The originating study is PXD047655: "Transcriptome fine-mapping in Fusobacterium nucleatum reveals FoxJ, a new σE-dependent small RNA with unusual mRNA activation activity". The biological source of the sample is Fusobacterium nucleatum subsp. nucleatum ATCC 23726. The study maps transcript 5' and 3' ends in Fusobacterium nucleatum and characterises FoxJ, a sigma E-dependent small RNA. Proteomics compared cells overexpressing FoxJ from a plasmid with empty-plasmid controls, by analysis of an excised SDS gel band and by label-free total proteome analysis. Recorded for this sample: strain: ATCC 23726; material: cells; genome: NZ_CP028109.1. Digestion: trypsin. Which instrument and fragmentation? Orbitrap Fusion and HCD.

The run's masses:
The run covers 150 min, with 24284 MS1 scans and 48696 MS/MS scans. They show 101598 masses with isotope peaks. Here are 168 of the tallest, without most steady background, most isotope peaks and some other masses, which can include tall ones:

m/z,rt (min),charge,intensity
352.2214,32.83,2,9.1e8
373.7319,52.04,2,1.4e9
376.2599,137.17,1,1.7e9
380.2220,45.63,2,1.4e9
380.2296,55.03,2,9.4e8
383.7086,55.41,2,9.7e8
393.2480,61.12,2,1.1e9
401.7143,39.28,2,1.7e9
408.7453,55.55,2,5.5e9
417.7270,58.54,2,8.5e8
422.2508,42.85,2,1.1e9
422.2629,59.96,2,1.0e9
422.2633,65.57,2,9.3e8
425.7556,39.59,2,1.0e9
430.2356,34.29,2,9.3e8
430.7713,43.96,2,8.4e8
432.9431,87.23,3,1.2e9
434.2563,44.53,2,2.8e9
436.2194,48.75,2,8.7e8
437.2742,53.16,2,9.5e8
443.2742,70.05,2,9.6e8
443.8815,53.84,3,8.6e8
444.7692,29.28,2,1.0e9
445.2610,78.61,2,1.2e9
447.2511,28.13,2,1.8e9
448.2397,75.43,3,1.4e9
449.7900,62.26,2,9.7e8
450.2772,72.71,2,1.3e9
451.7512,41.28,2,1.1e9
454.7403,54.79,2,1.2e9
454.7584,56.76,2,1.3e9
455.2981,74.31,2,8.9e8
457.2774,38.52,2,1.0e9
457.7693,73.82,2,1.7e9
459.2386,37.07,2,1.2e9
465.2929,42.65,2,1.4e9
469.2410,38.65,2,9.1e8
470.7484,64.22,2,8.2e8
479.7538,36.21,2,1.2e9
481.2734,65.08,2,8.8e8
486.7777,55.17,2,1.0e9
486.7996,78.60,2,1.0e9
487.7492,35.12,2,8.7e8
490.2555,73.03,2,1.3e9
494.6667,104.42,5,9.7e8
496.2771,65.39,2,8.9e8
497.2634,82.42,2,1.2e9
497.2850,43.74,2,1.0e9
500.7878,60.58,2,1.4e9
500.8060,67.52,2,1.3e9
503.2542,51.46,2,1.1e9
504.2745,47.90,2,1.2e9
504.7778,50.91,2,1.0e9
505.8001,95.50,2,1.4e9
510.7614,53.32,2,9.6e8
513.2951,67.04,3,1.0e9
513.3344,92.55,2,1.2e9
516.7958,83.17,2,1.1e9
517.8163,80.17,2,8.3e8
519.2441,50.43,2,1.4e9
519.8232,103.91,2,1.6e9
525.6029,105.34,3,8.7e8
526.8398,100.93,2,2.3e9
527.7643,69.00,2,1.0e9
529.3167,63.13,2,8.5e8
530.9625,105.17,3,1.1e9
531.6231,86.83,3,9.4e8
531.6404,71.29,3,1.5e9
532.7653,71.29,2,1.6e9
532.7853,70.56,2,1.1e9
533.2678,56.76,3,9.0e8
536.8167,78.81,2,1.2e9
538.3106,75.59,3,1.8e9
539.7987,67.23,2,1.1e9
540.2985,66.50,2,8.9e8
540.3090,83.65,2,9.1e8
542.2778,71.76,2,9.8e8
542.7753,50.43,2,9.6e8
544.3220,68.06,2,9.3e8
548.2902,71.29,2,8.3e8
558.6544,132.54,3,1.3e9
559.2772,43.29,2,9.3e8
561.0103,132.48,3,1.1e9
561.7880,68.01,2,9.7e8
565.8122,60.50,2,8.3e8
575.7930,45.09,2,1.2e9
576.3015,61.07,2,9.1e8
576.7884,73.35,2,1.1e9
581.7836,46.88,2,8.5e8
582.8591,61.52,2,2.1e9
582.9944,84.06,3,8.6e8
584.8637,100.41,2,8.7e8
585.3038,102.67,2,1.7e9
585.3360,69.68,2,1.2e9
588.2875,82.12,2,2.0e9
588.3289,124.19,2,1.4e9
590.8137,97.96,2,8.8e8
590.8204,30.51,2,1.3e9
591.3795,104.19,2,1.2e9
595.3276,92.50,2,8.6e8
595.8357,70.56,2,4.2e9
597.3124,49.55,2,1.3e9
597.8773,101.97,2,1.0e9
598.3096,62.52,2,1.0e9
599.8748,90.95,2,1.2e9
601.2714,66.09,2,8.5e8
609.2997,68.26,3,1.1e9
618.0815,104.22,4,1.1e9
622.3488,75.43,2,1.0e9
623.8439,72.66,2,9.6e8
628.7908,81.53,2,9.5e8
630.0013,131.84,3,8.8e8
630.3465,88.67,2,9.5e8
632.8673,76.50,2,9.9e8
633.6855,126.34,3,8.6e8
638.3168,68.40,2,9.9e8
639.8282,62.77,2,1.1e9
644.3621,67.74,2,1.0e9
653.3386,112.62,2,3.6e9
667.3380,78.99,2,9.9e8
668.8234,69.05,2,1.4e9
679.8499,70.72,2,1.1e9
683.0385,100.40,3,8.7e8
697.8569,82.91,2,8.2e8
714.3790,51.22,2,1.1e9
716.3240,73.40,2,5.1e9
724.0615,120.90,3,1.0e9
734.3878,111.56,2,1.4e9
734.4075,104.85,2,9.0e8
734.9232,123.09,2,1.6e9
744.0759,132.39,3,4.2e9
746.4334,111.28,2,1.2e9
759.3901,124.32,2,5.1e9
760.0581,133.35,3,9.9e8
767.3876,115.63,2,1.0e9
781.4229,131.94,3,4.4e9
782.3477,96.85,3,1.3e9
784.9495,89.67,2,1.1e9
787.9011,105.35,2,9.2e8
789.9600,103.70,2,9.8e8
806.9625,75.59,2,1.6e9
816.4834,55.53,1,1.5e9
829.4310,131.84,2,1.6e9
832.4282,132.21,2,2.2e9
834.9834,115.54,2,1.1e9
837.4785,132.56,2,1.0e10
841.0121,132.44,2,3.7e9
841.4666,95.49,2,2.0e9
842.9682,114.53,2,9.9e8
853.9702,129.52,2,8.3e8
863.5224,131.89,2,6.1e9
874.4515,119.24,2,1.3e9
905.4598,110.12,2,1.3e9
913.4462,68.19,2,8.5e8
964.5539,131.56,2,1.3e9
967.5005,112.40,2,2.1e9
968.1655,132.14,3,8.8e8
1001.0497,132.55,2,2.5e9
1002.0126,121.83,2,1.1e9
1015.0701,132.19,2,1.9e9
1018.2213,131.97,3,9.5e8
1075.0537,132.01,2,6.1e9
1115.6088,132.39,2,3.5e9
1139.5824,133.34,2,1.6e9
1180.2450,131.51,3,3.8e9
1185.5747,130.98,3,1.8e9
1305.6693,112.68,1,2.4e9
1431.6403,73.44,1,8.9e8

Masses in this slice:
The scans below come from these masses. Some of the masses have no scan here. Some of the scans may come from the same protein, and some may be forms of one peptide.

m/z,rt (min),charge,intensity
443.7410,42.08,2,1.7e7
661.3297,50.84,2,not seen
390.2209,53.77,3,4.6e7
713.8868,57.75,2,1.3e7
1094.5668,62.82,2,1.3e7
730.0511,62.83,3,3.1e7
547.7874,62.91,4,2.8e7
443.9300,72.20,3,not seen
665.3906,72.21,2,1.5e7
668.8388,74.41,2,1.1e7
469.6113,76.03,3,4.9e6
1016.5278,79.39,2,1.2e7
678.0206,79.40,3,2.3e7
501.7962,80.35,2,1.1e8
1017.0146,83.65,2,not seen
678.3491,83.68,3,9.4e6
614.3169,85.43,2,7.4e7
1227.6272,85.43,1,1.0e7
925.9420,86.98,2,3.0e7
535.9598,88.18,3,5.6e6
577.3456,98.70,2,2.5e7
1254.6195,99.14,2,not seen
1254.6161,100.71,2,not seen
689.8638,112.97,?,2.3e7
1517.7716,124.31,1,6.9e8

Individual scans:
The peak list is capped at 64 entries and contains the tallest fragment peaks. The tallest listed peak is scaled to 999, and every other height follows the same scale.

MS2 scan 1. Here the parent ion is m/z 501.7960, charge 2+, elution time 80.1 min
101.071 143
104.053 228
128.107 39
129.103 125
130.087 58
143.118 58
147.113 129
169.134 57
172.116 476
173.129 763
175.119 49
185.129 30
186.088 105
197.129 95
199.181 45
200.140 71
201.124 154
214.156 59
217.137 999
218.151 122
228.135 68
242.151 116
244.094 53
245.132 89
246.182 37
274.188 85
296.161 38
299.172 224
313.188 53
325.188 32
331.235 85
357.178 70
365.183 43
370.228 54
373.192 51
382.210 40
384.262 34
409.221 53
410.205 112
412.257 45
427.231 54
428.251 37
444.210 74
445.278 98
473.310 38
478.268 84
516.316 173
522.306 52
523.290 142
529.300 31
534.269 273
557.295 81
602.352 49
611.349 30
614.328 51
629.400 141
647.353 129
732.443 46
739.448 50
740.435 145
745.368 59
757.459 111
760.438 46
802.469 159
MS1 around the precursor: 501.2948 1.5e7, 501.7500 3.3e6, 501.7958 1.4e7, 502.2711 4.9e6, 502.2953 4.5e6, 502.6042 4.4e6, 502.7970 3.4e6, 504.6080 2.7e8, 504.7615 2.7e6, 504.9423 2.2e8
Ions assigned:
101.071  imm Q
104.053  imm M
129.103  y1-18
130.087  y1-17
147.113  y1
200.140  y2-18
201.124  y2-17
217.137  a2
218.151  y2
245.132  b2
299.172  internal-LAN
313.188  internal-QLA
331.235  y3
373.192  b3
412.257  internal-LANL
427.231  internal-QLAN
428.251  y4-17
445.278  y4
516.316  y5
629.400  y6
740.435  y7-17
757.459  y7
Best candidate: MIQLANLAK at M+1
P(correct): 0.90
Alternatives: TVSIENLVK - 0.05
More than one sequence is compatible with the scan.
Looks chimeric with: RYVDLIMNPEVR (3+, m/z 502.27): y1 175.119, y2 274.188, b4 534.269, y5 614.328, b5 647.353, y6 745.368, b6 760.438

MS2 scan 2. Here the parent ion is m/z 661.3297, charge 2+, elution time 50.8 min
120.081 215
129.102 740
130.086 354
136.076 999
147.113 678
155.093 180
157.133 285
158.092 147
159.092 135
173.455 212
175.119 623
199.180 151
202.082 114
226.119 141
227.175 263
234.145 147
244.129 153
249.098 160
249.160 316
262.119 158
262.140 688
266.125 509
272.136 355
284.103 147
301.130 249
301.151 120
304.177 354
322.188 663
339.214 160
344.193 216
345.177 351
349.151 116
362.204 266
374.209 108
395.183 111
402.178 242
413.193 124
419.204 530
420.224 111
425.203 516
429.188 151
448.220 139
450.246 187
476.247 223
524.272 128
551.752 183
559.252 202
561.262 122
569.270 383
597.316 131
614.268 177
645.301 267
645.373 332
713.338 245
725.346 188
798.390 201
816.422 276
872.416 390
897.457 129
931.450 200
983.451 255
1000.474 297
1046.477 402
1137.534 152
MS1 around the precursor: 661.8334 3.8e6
Ions assigned:
120.081  imm F
129.102  y1-18
130.086  y1-17
136.076  imm Y
147.113  y1
157.133  a2
202.082  internal-SN
244.129  y2-18
262.140  y2
266.125  internal-HQ
301.151  internal-SNV
304.177  b3-18
322.188  b3
349.151  internal-FSN
413.193  internal-HQF
425.203  y3
448.220  internal-FSNV
450.246  b4
524.272  y4
569.270  y9^2+
597.316  b5
725.346  y6
798.390  b7
872.416  y7
897.457  b8
983.451  y8-17
1000.474  y8
1137.534  y9
Best candidate: AIHQFSNVYDK
P(correct): 0.99

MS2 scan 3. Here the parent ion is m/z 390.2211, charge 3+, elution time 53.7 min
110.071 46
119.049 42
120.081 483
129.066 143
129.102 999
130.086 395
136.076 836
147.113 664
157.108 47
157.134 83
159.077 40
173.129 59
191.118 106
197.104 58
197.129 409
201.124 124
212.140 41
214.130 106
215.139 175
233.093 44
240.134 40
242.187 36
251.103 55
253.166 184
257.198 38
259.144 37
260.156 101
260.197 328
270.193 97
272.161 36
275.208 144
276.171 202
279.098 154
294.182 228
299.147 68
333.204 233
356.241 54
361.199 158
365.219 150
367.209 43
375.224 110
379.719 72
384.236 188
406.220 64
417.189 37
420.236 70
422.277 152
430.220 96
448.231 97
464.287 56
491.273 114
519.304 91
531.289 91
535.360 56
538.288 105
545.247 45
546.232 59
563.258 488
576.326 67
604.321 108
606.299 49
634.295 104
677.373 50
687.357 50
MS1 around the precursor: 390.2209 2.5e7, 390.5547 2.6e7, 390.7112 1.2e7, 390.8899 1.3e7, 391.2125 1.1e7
Ions assigned:
120.081  imm F
129.102  y1-18
130.086  y1-17
136.076  imm Y
147.113  y1
253.166  b2-17
270.193  b2
272.161  internal-TVA
276.171  y2-18
294.182  y2
356.241  a3
365.219  y3
367.209  b3-17
384.236  b3
464.287  y4
576.326  a5
604.321  b5
687.357  b6-18
Best candidate: IRNYGTVAFK
P(correct): 0.99

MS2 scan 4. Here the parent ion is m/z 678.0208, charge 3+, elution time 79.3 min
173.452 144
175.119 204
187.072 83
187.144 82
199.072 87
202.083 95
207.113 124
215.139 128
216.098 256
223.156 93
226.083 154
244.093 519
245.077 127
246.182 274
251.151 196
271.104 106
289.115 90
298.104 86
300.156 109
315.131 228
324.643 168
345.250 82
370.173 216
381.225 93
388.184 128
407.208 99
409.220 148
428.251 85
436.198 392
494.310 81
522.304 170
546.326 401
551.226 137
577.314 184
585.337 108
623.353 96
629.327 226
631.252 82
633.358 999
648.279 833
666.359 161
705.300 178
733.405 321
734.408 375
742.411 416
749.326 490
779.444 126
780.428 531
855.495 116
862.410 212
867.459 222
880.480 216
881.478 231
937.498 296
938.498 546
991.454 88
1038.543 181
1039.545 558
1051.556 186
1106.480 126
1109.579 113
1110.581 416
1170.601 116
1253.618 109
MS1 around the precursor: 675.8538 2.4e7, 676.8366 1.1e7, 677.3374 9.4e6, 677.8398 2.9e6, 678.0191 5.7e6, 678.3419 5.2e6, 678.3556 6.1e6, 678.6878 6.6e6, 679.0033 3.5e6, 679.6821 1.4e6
Ions assigned:
246.182  y2
289.115  internal-SGGS
345.250  y3
409.220  internal-GTLH
546.326  y6
633.358  y7
666.359  b7
779.444  b8
780.428  y8
867.459  y9
1051.556  b11
1253.618  y13
Best candidate: SGLGTLHLTGNNSFSGGSVVK
P(correct): 0.99
Looks chimeric with: NSKGEILLADEITPDTC[Carbamidomethyl]R (3+, m/z 678.01): y1 175.119, b2 202.083, y3 436.198, y4 551.226, b6 629.327, y5 648.279, b7 742.411, y6 749.326, b8 855.495, y7 862.410, y8 991.454, y9 1106.480, b11 1170.601

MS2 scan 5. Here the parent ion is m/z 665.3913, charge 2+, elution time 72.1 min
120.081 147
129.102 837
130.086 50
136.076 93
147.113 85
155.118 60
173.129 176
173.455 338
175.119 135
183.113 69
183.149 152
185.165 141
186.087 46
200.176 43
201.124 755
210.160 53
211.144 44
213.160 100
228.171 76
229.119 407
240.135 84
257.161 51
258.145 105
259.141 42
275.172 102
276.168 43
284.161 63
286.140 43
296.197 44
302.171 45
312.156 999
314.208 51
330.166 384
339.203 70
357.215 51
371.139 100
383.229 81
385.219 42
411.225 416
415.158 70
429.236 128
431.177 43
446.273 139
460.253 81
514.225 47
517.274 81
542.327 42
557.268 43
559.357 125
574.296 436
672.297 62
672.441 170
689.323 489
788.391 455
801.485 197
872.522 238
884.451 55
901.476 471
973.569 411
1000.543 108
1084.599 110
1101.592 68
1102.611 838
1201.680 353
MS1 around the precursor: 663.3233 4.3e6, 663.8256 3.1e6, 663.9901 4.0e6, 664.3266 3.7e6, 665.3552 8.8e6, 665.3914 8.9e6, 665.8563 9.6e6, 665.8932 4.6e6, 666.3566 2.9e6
Ions assigned:
175.119  y1
200.176  a2
210.160  b2-18
211.144  b2-17
228.171  b2
259.141  y2-17
276.168  y2
339.203  b3-18
357.215  b3
431.177  internal-ETAE
446.273  y4
542.327  y5-17
559.357  y5
672.441  y6
801.485  y7
872.522  y8
973.569  y9
1084.599  y10-18
1102.611  y10
1201.680  y11
Best candidate: KVETAEILGITR
P(correct): 0.99
Looks chimeric with: DLTVIVDGGGQQK (2+, m/z 665.36): y1 147.113, b2 229.119, y2 275.172, b3 330.166, b4 429.236, y4 460.253, y5 517.274, y6 574.296, y7 689.323, y8 788.391, y9 901.476, y10 1000.543, y11 1101.592

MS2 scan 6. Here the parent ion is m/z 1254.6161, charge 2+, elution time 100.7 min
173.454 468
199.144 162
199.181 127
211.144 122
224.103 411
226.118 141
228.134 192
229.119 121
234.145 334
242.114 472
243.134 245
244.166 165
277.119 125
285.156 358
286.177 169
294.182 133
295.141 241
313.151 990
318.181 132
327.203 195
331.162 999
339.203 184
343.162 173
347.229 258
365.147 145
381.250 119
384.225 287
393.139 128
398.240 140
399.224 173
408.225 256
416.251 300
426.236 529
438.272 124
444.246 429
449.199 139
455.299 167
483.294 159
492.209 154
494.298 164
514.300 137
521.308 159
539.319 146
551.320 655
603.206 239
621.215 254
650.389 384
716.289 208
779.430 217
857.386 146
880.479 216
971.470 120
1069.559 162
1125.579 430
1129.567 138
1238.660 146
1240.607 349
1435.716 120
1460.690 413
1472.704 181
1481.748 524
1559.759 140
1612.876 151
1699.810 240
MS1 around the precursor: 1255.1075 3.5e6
Ions assigned:
228.134  internal-IGG
229.119  internal-EV
234.145  y2
242.114  b3-18
286.177  internal-TAI
313.151  b4-18
318.181  internal-GFL
331.162  b4
343.162  internal-IGGD
347.229  y3
393.139  internal-GGDY
416.251  a5
426.236  b5-18
444.246  b5
494.298  y4
539.319  b6-18
551.320  y5
650.389  y6
779.430  y7
880.479  y8
1125.579  y11
1240.607  y12
1460.690  y14
1559.759  y15
Best candidate: GTTAIIGGDYVGYN[Deamidated]GSTTEVGFLSK
P(correct): 0.99

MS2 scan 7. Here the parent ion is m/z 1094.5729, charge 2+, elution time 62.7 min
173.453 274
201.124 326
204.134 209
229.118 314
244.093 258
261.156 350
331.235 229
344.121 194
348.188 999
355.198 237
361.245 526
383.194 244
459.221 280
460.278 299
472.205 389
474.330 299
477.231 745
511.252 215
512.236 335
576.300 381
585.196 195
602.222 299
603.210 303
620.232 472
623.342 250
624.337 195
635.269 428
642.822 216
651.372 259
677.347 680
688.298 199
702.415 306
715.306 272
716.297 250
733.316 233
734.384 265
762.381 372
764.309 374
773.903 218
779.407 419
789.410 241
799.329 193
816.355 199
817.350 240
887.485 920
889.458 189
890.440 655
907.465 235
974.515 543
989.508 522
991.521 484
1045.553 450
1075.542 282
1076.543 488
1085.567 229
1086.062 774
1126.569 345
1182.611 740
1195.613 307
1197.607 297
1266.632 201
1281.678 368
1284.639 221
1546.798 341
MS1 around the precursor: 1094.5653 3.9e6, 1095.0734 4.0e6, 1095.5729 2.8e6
Ions assigned:
201.124  internal-TV
204.134  y2
229.118  internal-VE
261.156  y3
348.188  y4
383.194  b4-17
459.221  y5-18
477.231  y5
511.252  b5-18
512.236  b5-17
576.300  y6
624.337  b6-18
642.822  b12-17^2+
677.347  y7
762.381  b7-17
773.903  y15^2+
779.407  b7
887.485  y9
889.458  b8-18
890.440  b8-17
907.465  b8
974.515  y10
989.508  b9-17
1045.553  y11
1085.567  precursor-18^2+
1086.062  precursor-17^2+
1126.569  b10-17
1182.611  y12
1197.607  b11-17
1281.678  y13
1284.639  b12-17
1546.798  y15
Best candidate: QGTLEIHQVHASPITVESGGK
P(correct): 0.99

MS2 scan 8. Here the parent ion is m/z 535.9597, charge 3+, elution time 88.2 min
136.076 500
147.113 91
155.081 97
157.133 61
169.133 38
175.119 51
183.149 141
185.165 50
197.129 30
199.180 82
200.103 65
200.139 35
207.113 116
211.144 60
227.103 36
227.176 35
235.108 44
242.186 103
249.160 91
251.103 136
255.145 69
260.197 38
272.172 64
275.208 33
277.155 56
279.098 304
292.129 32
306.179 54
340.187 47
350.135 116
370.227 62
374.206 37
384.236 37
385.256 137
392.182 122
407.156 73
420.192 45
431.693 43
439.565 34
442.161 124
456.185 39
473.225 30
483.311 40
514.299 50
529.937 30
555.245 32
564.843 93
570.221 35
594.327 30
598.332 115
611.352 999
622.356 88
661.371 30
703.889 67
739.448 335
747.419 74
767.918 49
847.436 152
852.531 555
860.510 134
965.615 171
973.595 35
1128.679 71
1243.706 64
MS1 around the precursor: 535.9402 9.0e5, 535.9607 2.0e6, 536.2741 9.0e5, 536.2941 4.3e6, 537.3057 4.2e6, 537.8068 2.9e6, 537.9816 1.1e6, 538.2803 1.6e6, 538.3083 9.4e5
Ions assigned:
136.076  imm Y
175.119  y1
183.149  internal-LP-28
199.180  internal-IL-28
200.103  b3
207.113  internal-AY-28
211.144  internal-LP
227.103  internal-PE
227.176  internal-IL
235.108  internal-AY
242.186  internal-LK
249.160  internal-YI-28
251.103  internal-YD-28
255.145  y2-17
272.172  y2
277.155  internal-YI
279.098  internal-YD
292.129  internal-GAY
306.179  y5^2+
340.187  internal-PEL
350.135  internal-AYD
370.227  y6^2+
385.256  y3
392.182  internal-DYI
407.156  internal-GAYD
442.161  internal-YDY
483.311  y8^2+
514.299  y4
555.245  internal-YDYI
564.843  y9^2+
594.327  y5-17
611.352  y5
622.356  y10^2+
703.889  y11^2+
739.448  y6
767.918  y13^2+
852.531  y7
965.615  y8
1128.679  y9
1243.706  y10
Best candidate: AGAYDYILKPELPR
P(correct): 0.99

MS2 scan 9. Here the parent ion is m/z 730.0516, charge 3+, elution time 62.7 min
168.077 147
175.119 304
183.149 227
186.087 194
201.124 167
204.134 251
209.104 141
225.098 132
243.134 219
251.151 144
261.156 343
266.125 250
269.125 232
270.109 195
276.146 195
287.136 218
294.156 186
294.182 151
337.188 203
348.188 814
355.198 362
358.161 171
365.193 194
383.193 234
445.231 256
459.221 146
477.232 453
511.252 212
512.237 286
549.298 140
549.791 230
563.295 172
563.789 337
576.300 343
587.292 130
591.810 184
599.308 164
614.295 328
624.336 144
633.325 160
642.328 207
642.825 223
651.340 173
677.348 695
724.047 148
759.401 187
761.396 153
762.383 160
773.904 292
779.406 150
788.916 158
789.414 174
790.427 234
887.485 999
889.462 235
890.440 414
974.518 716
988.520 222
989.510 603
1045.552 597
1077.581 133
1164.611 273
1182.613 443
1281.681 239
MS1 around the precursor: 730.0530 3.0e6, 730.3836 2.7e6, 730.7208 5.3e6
Same neutral mass as scan 7, in a different charge state and at about the same time. Recurring here: that scan's y6, y7, y9, y10, y11, y12, y13 and y15^2+.
Ions assigned:
168.077  b2-18
186.087  b2
201.124  internal-TV
204.134  y2
209.104  internal-HA
243.134  internal-LE
251.151  internal-IH
261.156  y3
266.125  internal-HQ
269.125  b3-18
270.109  b3-17
287.136  b3
348.188  y4
365.193  internal-HQV
383.193  b4-17
445.231  b8-18^2+
459.221  y5-18
477.232  y5
511.252  b5-18
512.237  b5-17
563.295  b10-18^2+
563.789  b10-17^2+
576.300  y6
591.810  y12^2+
599.308  b11-17^2+
624.336  b6-18
642.328  b12-18^2+
642.825  b12-17^2+
651.340  b12^2+
677.348  y7
724.047  precursor-18^3+
761.396  b7-18
762.383  b7-17
773.904  y15^2+
779.406  b7
790.427  y8
887.485  y9
889.462  b8-18
890.440  b8-17
974.518  y10
988.520  b9-18
989.510  b9-17
1045.552  y11
1164.611  y12-18
1182.613  y12
1281.681  y13
Best candidate: QGTLEIHQVHASPITVESGGK
P(correct): 0.99

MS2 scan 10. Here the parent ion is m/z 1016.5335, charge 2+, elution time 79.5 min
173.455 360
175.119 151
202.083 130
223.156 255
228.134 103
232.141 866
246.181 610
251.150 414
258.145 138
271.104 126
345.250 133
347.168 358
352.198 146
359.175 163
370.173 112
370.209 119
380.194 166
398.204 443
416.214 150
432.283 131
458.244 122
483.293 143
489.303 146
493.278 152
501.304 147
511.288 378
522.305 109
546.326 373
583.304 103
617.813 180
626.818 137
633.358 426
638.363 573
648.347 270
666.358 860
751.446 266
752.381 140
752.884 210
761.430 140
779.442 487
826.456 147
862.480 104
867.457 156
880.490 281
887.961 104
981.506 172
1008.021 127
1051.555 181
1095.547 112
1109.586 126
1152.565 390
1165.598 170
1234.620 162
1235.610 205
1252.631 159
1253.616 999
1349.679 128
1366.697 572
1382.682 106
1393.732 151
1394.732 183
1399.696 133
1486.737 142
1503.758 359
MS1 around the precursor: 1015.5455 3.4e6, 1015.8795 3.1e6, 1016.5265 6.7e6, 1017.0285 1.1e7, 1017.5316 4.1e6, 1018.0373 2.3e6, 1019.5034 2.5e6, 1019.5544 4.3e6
Same neutral mass as scan 4, at another charge and at about the same time. Shared peaks include scan 4's b8, b11, y2, y3, y6, y7, y9 and y13.
Ions assigned:
202.083  internal-NS
223.156  internal-LH-28
228.134  internal-GLG
246.181  y2
251.150  internal-LH
258.145  b3
345.250  y3
352.198  internal-TLH
398.204  b5-18
416.214  b5
432.283  y4
489.303  y5
511.288  b6-18
546.326  y6
583.304  b12^2+
617.813  b13-18^2+
626.818  b13^2+
633.358  y7
638.363  a7
648.347  b7-18
666.358  b7
751.446  a8
752.381  y15^2+
752.884  y15^2+ isotope
761.430  b8-18
779.442  b8
862.480  b9-18
867.457  y9
880.490  b9
887.961  y18^2+
981.506  y10
1008.021  precursor-17^2+
1051.555  b11
1095.547  y11
1152.565  y12
1165.598  b12
1234.620  b13-18
1235.610  b13-17
1252.631  b13
1253.616  y13
1349.679  y14-17
1366.697  y14
1382.682  b14-17
1399.696  b14
1486.737  b15
1503.758  y15
Best candidate: SGLGTLHLTGNNSFSGGSVVK
P(correct): 0.90

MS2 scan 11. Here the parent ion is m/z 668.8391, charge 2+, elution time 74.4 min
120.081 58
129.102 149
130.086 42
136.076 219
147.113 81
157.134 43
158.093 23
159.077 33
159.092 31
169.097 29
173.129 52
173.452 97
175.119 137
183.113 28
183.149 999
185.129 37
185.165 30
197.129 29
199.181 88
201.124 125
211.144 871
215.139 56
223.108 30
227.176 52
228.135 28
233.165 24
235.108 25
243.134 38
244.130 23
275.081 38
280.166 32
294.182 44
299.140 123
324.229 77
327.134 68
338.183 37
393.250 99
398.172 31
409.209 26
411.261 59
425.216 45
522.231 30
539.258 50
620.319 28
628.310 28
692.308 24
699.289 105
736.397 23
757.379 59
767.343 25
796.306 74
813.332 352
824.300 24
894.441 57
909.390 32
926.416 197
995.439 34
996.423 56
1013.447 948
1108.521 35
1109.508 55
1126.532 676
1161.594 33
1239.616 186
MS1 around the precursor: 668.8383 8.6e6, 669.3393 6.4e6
Ions assigned:
136.076  imm Y
158.093  y1-17
173.129  internal-IS-28
175.119  y1
183.113  internal-IS-18
183.149  a2
199.181  internal-LI-28
201.124  internal-IS
211.144  b2
227.176  internal-LI
228.135  internal-IN
275.081  internal-NC[Carbamidomethyl]
324.229  b3
338.183  y2
393.250  b4-18
411.261  b4
425.216  y3
522.231  y4-17
539.258  y4
699.289  y5
796.306  y6-17
813.332  y6
909.390  y7-17
926.416  y7
995.439  y8-18
996.423  y8-17
1013.447  y8
1108.521  y9-18
1109.508  y9-17
1126.532  y9
1239.616  y10
Best candidate: PLISINC[Carbamidomethyl]NSYR
P(correct): 0.99

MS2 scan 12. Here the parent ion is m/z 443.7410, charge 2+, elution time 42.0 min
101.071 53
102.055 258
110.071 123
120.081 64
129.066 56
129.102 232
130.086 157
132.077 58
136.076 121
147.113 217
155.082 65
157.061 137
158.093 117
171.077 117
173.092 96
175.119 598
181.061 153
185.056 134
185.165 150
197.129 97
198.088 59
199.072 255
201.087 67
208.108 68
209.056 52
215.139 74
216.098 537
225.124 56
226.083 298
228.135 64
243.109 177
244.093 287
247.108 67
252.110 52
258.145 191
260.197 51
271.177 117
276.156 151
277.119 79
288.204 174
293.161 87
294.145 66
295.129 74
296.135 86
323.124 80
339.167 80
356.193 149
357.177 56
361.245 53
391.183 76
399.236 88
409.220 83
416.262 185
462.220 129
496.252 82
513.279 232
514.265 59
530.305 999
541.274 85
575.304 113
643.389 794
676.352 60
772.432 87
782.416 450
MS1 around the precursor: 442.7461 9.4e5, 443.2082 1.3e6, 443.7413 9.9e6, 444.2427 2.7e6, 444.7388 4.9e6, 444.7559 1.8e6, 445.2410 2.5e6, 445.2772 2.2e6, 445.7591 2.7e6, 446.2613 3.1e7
Ions assigned:
101.071  imm Q
102.055  imm E
158.093  y1-17
175.119  y1
216.098  a2
226.083  b2-18
228.135  internal-IN
243.109  internal-NQ
244.093  b2
271.177  y2-17
288.204  y2
339.167  b3-18
356.193  internal-INQ
357.177  b3
399.236  y3-17
416.262  y3
513.279  y4-17
530.305  y4
643.389  y5
772.432  y6
Best candidate: NEINQLR
P(correct): 0.99

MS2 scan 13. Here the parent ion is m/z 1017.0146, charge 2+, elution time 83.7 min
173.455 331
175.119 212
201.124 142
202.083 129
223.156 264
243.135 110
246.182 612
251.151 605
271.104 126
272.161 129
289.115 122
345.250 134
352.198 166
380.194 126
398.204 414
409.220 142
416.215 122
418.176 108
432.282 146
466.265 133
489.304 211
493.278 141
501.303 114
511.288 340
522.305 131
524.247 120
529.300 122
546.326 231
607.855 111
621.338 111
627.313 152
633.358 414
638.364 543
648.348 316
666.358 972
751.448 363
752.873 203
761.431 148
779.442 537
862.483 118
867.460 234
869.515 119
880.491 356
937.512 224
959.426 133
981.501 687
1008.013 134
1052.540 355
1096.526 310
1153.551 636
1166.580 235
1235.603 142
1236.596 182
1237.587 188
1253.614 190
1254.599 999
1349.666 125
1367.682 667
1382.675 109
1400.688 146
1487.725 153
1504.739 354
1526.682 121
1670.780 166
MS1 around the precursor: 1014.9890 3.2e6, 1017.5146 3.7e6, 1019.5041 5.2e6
Against scan 10, the neutral mass is about 0.96 Da heavier. Recurring here: scan 10's y2, y3, y4, y5, y6, y7, y9 and y10. Shifted by that mass, divided by the ion's charge: that scan's b11 to 1052.540, b12 to 1166.580, b13 to 1253.614, b13^2+ to 627.313, b14 to 1400.688.
Ions assigned:
202.083  internal-NS
223.156  internal-LH-28
246.182  y2
251.151  internal-LH
272.161  internal-LGT
289.115  internal-SGGS
345.250  y3
352.198  internal-TLH
398.204  b5-18
409.220  internal-GTLH
416.215  b5
432.282  y4
489.304  y5
501.303  a6
511.288  b6-18
529.300  b6
546.326  y6
627.313  b13^2+
633.358  y7
638.364  a7
648.348  b7-18
666.358  b7
751.448  a8
752.873  y15^2+
761.431  b8-18
779.442  b8
862.483  b9-18
867.460  y9
880.491  b9
937.512  b10
981.501  y10
1008.013  precursor-18^2+
1052.540  b11
1096.526  y11
1153.551  y12
1166.580  b12
1235.603  b13-18
1236.596  b13-17
1253.614  b13
1254.599  y13
1349.666  y14-18
1367.682  y14
1382.675  b14-18
1400.688  b14
1487.725  b15
1504.739  y15
1670.780  b18-18
Best candidate: SGLGTLHLTGN[Deamidated]NSFSGGSVVK
P(correct): 0.98

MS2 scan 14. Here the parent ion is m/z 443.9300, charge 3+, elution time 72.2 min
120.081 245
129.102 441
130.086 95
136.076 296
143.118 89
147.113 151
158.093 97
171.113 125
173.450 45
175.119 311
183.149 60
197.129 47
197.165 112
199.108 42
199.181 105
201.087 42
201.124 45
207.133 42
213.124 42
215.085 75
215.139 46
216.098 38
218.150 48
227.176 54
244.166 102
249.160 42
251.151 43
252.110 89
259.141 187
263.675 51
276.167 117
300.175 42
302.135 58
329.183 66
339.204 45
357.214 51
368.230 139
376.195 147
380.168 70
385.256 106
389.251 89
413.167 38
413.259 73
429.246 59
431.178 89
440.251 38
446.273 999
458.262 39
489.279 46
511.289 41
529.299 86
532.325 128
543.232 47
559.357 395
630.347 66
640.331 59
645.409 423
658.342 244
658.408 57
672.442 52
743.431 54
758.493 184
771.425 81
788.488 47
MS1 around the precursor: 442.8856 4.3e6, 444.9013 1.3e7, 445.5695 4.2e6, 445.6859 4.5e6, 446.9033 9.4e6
Same neutral mass as scan 5, in a different charge state and at about the same time. The peaks in common include scan 5's b3, y1, y2, y4, y5 and y6.
Ions assigned:
158.093  y1-17
175.119  y1
259.141  y2-17
276.167  y2
302.135  internal-ETA
339.204  b3-18
357.214  b3
389.251  y3
429.246  y4-17
431.178  internal-ETAE
440.251  b4-18
446.273  y4
458.262  b4
511.289  b5-18
529.299  b5
559.357  y5
630.347  a6
640.331  b6-18
658.342  b6
672.442  y6
743.431  a7
771.425  b7
Best candidate: KVETAEILGITR
P(correct): 0.99

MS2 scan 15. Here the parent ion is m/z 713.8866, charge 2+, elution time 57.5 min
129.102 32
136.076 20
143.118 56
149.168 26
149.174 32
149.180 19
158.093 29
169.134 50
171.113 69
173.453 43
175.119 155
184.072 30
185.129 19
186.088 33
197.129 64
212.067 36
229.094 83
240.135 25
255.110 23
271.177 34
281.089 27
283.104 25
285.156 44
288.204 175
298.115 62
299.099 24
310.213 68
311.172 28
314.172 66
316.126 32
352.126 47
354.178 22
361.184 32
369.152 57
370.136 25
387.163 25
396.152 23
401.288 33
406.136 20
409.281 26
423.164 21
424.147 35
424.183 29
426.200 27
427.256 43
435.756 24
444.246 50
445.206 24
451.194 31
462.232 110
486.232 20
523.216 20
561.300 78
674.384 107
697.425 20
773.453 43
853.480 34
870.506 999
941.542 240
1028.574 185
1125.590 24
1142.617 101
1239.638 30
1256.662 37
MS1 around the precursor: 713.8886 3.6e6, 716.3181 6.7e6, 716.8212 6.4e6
Ions assigned:
143.118  a2
158.093  y1-17
169.134  internal-PV-28
171.113  b2
175.119  y1
186.088  internal-AN
197.129  internal-PV
229.094  internal-NN
285.156  b3
298.115  internal-NNS-18
310.213  internal-PVL
316.126  internal-NNS
361.184  y3
387.163  internal-ANNS
409.281  internal-PVLV
435.756  y8^2+
445.206  y4-17
462.232  y4
486.232  b5
561.300  y5
674.384  y6
773.453  y7
853.480  y8-17
870.506  y8
941.542  y9
1028.574  y10
1125.590  y11-17
1142.617  y11
1239.638  y12-17
1256.662  y12
Best candidate: VANNSAPVLVTGER
P(correct): 0.99

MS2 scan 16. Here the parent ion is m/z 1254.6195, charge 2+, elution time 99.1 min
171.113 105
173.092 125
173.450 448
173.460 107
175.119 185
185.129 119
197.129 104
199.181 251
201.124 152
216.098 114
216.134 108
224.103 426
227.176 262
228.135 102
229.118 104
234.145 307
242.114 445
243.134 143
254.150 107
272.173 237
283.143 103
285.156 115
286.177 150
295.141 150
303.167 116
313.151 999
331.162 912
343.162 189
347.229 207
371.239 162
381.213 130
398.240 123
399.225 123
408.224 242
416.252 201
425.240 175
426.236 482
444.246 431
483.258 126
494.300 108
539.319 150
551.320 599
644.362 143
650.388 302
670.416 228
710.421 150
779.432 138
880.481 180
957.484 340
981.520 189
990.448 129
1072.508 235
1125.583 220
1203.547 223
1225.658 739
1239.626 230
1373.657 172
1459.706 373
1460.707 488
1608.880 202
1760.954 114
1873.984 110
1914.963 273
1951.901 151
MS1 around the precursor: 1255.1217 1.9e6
Ions assigned:
171.113  internal-IG
173.092  internal-TA
185.129  internal-AI
199.181  internal-II-28
201.124  internal-LS
216.134  y2-18
227.176  internal-II
228.135  internal-IGG
229.118  internal-EV
234.145  y2
242.114  b3-18
286.177  internal-TAI
303.167  a4
313.151  b4-18
331.162  b4
343.162  internal-IGGD
347.229  y3
416.252  a5
426.236  b5-18
444.246  b5
494.300  y4
539.319  b6-18
551.320  y5
650.388  y6
779.432  y7
880.481  y8
981.520  y9
1125.583  y11
1239.626  y12
1459.706  y14
1460.707  y14 isotope
Best candidate: GTTAIIGGDYVGYNGSTTEVGFLSK at M+1
P(correct): 0.95

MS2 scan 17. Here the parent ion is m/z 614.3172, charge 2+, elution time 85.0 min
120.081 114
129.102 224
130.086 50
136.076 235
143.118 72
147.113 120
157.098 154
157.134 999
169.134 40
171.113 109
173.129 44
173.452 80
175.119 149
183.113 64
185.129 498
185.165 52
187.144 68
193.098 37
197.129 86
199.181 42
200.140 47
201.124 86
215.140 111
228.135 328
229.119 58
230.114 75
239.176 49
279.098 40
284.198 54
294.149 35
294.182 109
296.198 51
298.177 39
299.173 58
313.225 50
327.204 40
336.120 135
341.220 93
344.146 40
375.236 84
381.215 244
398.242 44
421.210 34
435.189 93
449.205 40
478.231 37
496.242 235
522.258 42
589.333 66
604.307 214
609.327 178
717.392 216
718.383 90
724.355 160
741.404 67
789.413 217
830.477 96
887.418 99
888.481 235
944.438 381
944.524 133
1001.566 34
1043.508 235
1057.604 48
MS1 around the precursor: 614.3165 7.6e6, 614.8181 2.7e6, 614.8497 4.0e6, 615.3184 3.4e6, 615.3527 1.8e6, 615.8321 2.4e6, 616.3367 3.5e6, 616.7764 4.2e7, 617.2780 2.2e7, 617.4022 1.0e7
Ions assigned:
120.081  imm F
129.102  y1-18
130.086  y1-17
136.076  imm Y
147.113  y1
157.098  internal-VG
157.134  a2
185.129  b2
201.124  internal-DI-28
229.119  internal-DI
279.098  internal-YD
284.198  b3
294.182  y2
313.225  a4
336.120  internal-GYD
341.220  b4
344.146  internal-DID
381.215  y3
435.189  internal-VGYD
449.205  internal-GYDI
478.231  y4-18
496.242  y4
522.258  y9^2+
609.327  y5
724.355  y6
887.418  y7
944.438  y8
1043.508  y9
Best candidate: AIVGYDIDSFK
P(correct): 0.99

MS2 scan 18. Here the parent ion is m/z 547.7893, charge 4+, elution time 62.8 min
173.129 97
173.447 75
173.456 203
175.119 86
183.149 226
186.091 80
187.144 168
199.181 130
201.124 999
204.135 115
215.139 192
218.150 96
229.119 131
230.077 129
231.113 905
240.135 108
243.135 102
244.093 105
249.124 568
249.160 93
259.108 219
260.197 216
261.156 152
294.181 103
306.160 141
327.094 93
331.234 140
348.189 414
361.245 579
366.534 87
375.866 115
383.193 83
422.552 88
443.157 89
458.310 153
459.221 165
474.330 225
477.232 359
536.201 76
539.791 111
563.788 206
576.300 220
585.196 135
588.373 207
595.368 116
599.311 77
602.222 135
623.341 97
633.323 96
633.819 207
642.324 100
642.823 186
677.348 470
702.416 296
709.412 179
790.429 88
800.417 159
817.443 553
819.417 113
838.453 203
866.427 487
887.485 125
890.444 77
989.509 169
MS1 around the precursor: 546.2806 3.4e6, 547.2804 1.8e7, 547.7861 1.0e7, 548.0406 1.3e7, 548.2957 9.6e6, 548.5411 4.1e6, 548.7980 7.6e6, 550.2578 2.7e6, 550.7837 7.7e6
The same neutral mass as scan 7, in a different charge state and at about the same time. The peaks in common include scan 7's y2, y3, y4, y5, y6, y7 and y9.
Ions assigned:
204.135  y2
261.156  y3
348.189  y4
383.193  b4-17
459.221  y5-18
477.232  y5
563.788  b10-17^2+
576.300  y6
599.311  b11-17^2+
642.324  b12-18^2+
642.823  b12-17^2+
677.348  y7
790.429  y8
887.485  y9
890.444  b8-17
989.509  b9-17
Best candidate: QGTLEIHQVHASPITVESGGK
P(correct): 0.90

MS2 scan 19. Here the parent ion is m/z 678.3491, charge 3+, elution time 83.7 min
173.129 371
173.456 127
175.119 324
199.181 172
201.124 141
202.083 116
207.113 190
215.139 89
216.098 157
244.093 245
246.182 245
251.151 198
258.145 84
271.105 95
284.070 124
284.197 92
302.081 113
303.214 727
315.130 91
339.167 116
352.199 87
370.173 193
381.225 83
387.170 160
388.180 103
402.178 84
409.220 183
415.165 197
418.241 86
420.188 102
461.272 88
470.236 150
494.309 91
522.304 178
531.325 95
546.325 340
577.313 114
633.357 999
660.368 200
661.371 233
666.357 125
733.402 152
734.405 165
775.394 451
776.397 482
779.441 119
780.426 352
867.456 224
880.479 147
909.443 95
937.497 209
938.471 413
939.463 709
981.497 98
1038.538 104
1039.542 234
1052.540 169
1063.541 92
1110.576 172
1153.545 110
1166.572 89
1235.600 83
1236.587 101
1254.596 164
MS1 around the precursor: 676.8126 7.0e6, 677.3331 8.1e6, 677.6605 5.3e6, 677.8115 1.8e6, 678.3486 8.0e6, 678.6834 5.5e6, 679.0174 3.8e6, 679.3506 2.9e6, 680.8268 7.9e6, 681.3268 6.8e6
The same neutral mass as scan 13, in a different charge state and at about the same time. Shared peaks include scan 13's b12, y2, y6, y7, y9, y10, y12 and y13.
Ions assigned:
173.129  y3^2+
202.083  internal-SGG
246.182  y2
258.145  b3
352.199  internal-TLH
409.220  internal-GTLH
546.325  y6
633.357  y7
666.357  b7
779.441  b8
780.426  y8
867.456  y9
880.479  b9
981.497  y10
1052.540  b11
1153.545  y12
1166.572  b12
1235.600  b13-18
1236.587  b13-17
1254.596  y13
Best candidate: SGLGTLHLTGN[Deamidated]NSFSGGSVVK
P(correct): 0.95

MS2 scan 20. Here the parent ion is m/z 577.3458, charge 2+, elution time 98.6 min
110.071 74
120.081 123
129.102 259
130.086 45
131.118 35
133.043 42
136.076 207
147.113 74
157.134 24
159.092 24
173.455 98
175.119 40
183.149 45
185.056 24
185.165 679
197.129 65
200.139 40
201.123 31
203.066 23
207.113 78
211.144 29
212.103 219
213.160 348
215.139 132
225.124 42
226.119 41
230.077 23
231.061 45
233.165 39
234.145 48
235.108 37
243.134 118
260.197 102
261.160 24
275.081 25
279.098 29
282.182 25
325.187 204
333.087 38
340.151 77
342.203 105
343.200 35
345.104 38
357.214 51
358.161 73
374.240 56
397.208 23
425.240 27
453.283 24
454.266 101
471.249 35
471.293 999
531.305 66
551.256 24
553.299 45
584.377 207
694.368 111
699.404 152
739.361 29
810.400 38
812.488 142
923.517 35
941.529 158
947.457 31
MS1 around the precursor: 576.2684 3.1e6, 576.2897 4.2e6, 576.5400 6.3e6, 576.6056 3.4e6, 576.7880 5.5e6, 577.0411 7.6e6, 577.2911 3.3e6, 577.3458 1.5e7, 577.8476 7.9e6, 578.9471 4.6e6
Ions assigned:
129.102  y1-18
130.086  y1-17
147.113  y1
183.149  internal-IP-28
185.165  a2
211.144  internal-IP
212.103  internal-PN
213.160  b2
215.139  internal-LE-28
225.124  internal-LE-18
243.134  internal-LE
260.197  y2
325.187  internal-IPN
340.151  internal-EID-18
342.203  b3
357.214  y3-17
358.161  internal-EID
374.240  y3
453.283  y4-18
454.266  y4-17
471.293  y4
584.377  y5
699.404  y6
812.488  y7
923.517  y8-18
941.529  y8
Best candidate: VLEIDIPNLK
P(correct): 0.99
Looks chimeric with: IC[Carbamidomethyl]GDKPLAC[Carbamidomethyl]NILHALNDYSK (4+, m/z 576.29): y2 234.145, y3 397.208, y6 739.361, y7 810.400, y8 947.457

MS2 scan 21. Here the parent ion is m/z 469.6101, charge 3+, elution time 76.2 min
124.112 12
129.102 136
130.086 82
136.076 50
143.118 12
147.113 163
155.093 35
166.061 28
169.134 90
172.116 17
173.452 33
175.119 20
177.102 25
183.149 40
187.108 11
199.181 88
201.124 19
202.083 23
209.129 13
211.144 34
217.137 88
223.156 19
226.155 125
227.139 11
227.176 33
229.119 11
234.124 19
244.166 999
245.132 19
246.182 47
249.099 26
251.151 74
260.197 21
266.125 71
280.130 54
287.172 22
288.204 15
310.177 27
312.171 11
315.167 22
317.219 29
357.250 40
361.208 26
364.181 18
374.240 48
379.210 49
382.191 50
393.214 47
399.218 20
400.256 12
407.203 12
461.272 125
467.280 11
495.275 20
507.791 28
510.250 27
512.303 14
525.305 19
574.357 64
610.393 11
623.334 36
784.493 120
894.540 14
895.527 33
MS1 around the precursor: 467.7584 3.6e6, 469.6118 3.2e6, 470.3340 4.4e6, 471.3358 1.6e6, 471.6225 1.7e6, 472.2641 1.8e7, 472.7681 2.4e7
Ions assigned:
129.102  y1-18
130.086  y1-17
147.113  y1
202.083  internal-SGG
217.137  a2
245.132  b2
260.197  y2
312.171  b5^2+
315.167  internal-ISGG
317.219  y3
374.240  y4
379.210  internal-IHQ
382.191  internal-MIH
461.272  y5
467.280  a4
495.275  b4
510.250  internal-MIHQ
525.305  y10^2+
574.357  y6
623.334  b5
784.493  y8
894.540  y9-18
895.527  y9-17
Best candidate: IMIHQPLISGGLK
P(correct): 0.99

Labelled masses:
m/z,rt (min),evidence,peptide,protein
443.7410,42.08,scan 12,NEINQLR,DNA-binding transcriptional regulator NtrC (D5RCU6)
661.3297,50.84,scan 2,AIHQFSNVYDK,DNA-binding transcriptional regulator NtrC (D5RCU6)
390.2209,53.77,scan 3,IRNYGTVAFK,Peptidase S8/S53 domain-containing protein (D5RB84)
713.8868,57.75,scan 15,VANNSAPVLVTGER,DNA-binding transcriptional regulator NtrC (D5RCU6)
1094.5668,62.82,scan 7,QGTLEIHQVHASPITVESGGK,Peptidase S8/S53 domain-containing protein (D5RB84)
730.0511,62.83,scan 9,QGTLEIHQVHASPITVESGGK,Peptidase S8/S53 domain-containing protein (D5RB84)
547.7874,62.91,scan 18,QGTLEIHQVHASPITVESGGK,Peptidase S8/S53 domain-containing protein (D5RB84)
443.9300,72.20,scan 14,KVETAEILGITR,DNA-binding transcriptional regulator NtrC (D5RCU6)
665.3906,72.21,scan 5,KVETAEILGITR,DNA-binding transcriptional regulator NtrC (D5RCU6)
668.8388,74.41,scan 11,PLISINC[Carbamidomethyl]NSYR,DNA-binding transcriptional regulator NtrC (D5RCU6)
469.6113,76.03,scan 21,IMIHQPLISGGLK,clpP
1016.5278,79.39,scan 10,SGLGTLHLTGNNSFSGGSVVK,Peptidase S8/S53 domain-containing protein (D5RB84)
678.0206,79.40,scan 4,SGLGTLHLTGNNSFSGGSVVK,Peptidase S8/S53 domain-containing protein (D5RB84)
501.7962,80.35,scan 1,MIQLANLAK at M+1,Lipoprotein (D5RFL3)
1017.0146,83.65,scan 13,SGLGTLHLTGN[Deamidated]NSFSGGSVVK,Peptidase S8/S53 domain-containing protein (D5RB84)
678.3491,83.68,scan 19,SGLGTLHLTGN[Deamidated]NSFSGGSVVK,Peptidase S8/S53 domain-containing protein (D5RB84)
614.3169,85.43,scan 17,AIVGYDIDSFK,Peptidase S8/S53 domain-containing protein (D5RB84)
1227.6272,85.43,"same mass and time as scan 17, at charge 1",AIVGYDIDSFK,Peptidase S8/S53 domain-containing protein (D5RB84)
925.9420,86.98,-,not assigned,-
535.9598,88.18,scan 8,AGAYDYILKPELPR,DNA-binding transcriptional regulator NtrC (D5RCU6)
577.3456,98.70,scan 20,VLEIDIPNLK,DNA-binding transcriptional regulator NtrC (D5RCU6)
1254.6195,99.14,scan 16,GTTAIIGGDYVGYNGSTTEVGFLSK at M+1,Peptidase S8/S53 domain-containing protein (D5RB84)
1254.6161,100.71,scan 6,GTTAIIGGDYVGYN[Deamidated]GSTTEVGFLSK,Peptidase S8/S53 domain-containing protein (D5RB84)
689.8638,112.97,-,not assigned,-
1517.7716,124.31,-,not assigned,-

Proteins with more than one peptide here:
- Scans 2, 5, 8, 11, 12, 14, 15 and 20: 7 peptides of DNA-binding transcriptional regulator NtrC (HMPREF0397_1031, D5RCU6). These scans cover residues 91-104, 151-164, 174-195, 297-306, 402-408 and 440-451 of its 464 residues.
- Scans 3, 4, 6, 7, 9, 10, 13, 16, 17, 18 and 19: 5 peptides of Peptidase S8/S53 domain-containing protein (HMPREF0397_0469, D5RB84). These scans cover residues 538-579, 586-596 and 613-647 of its 700 residues.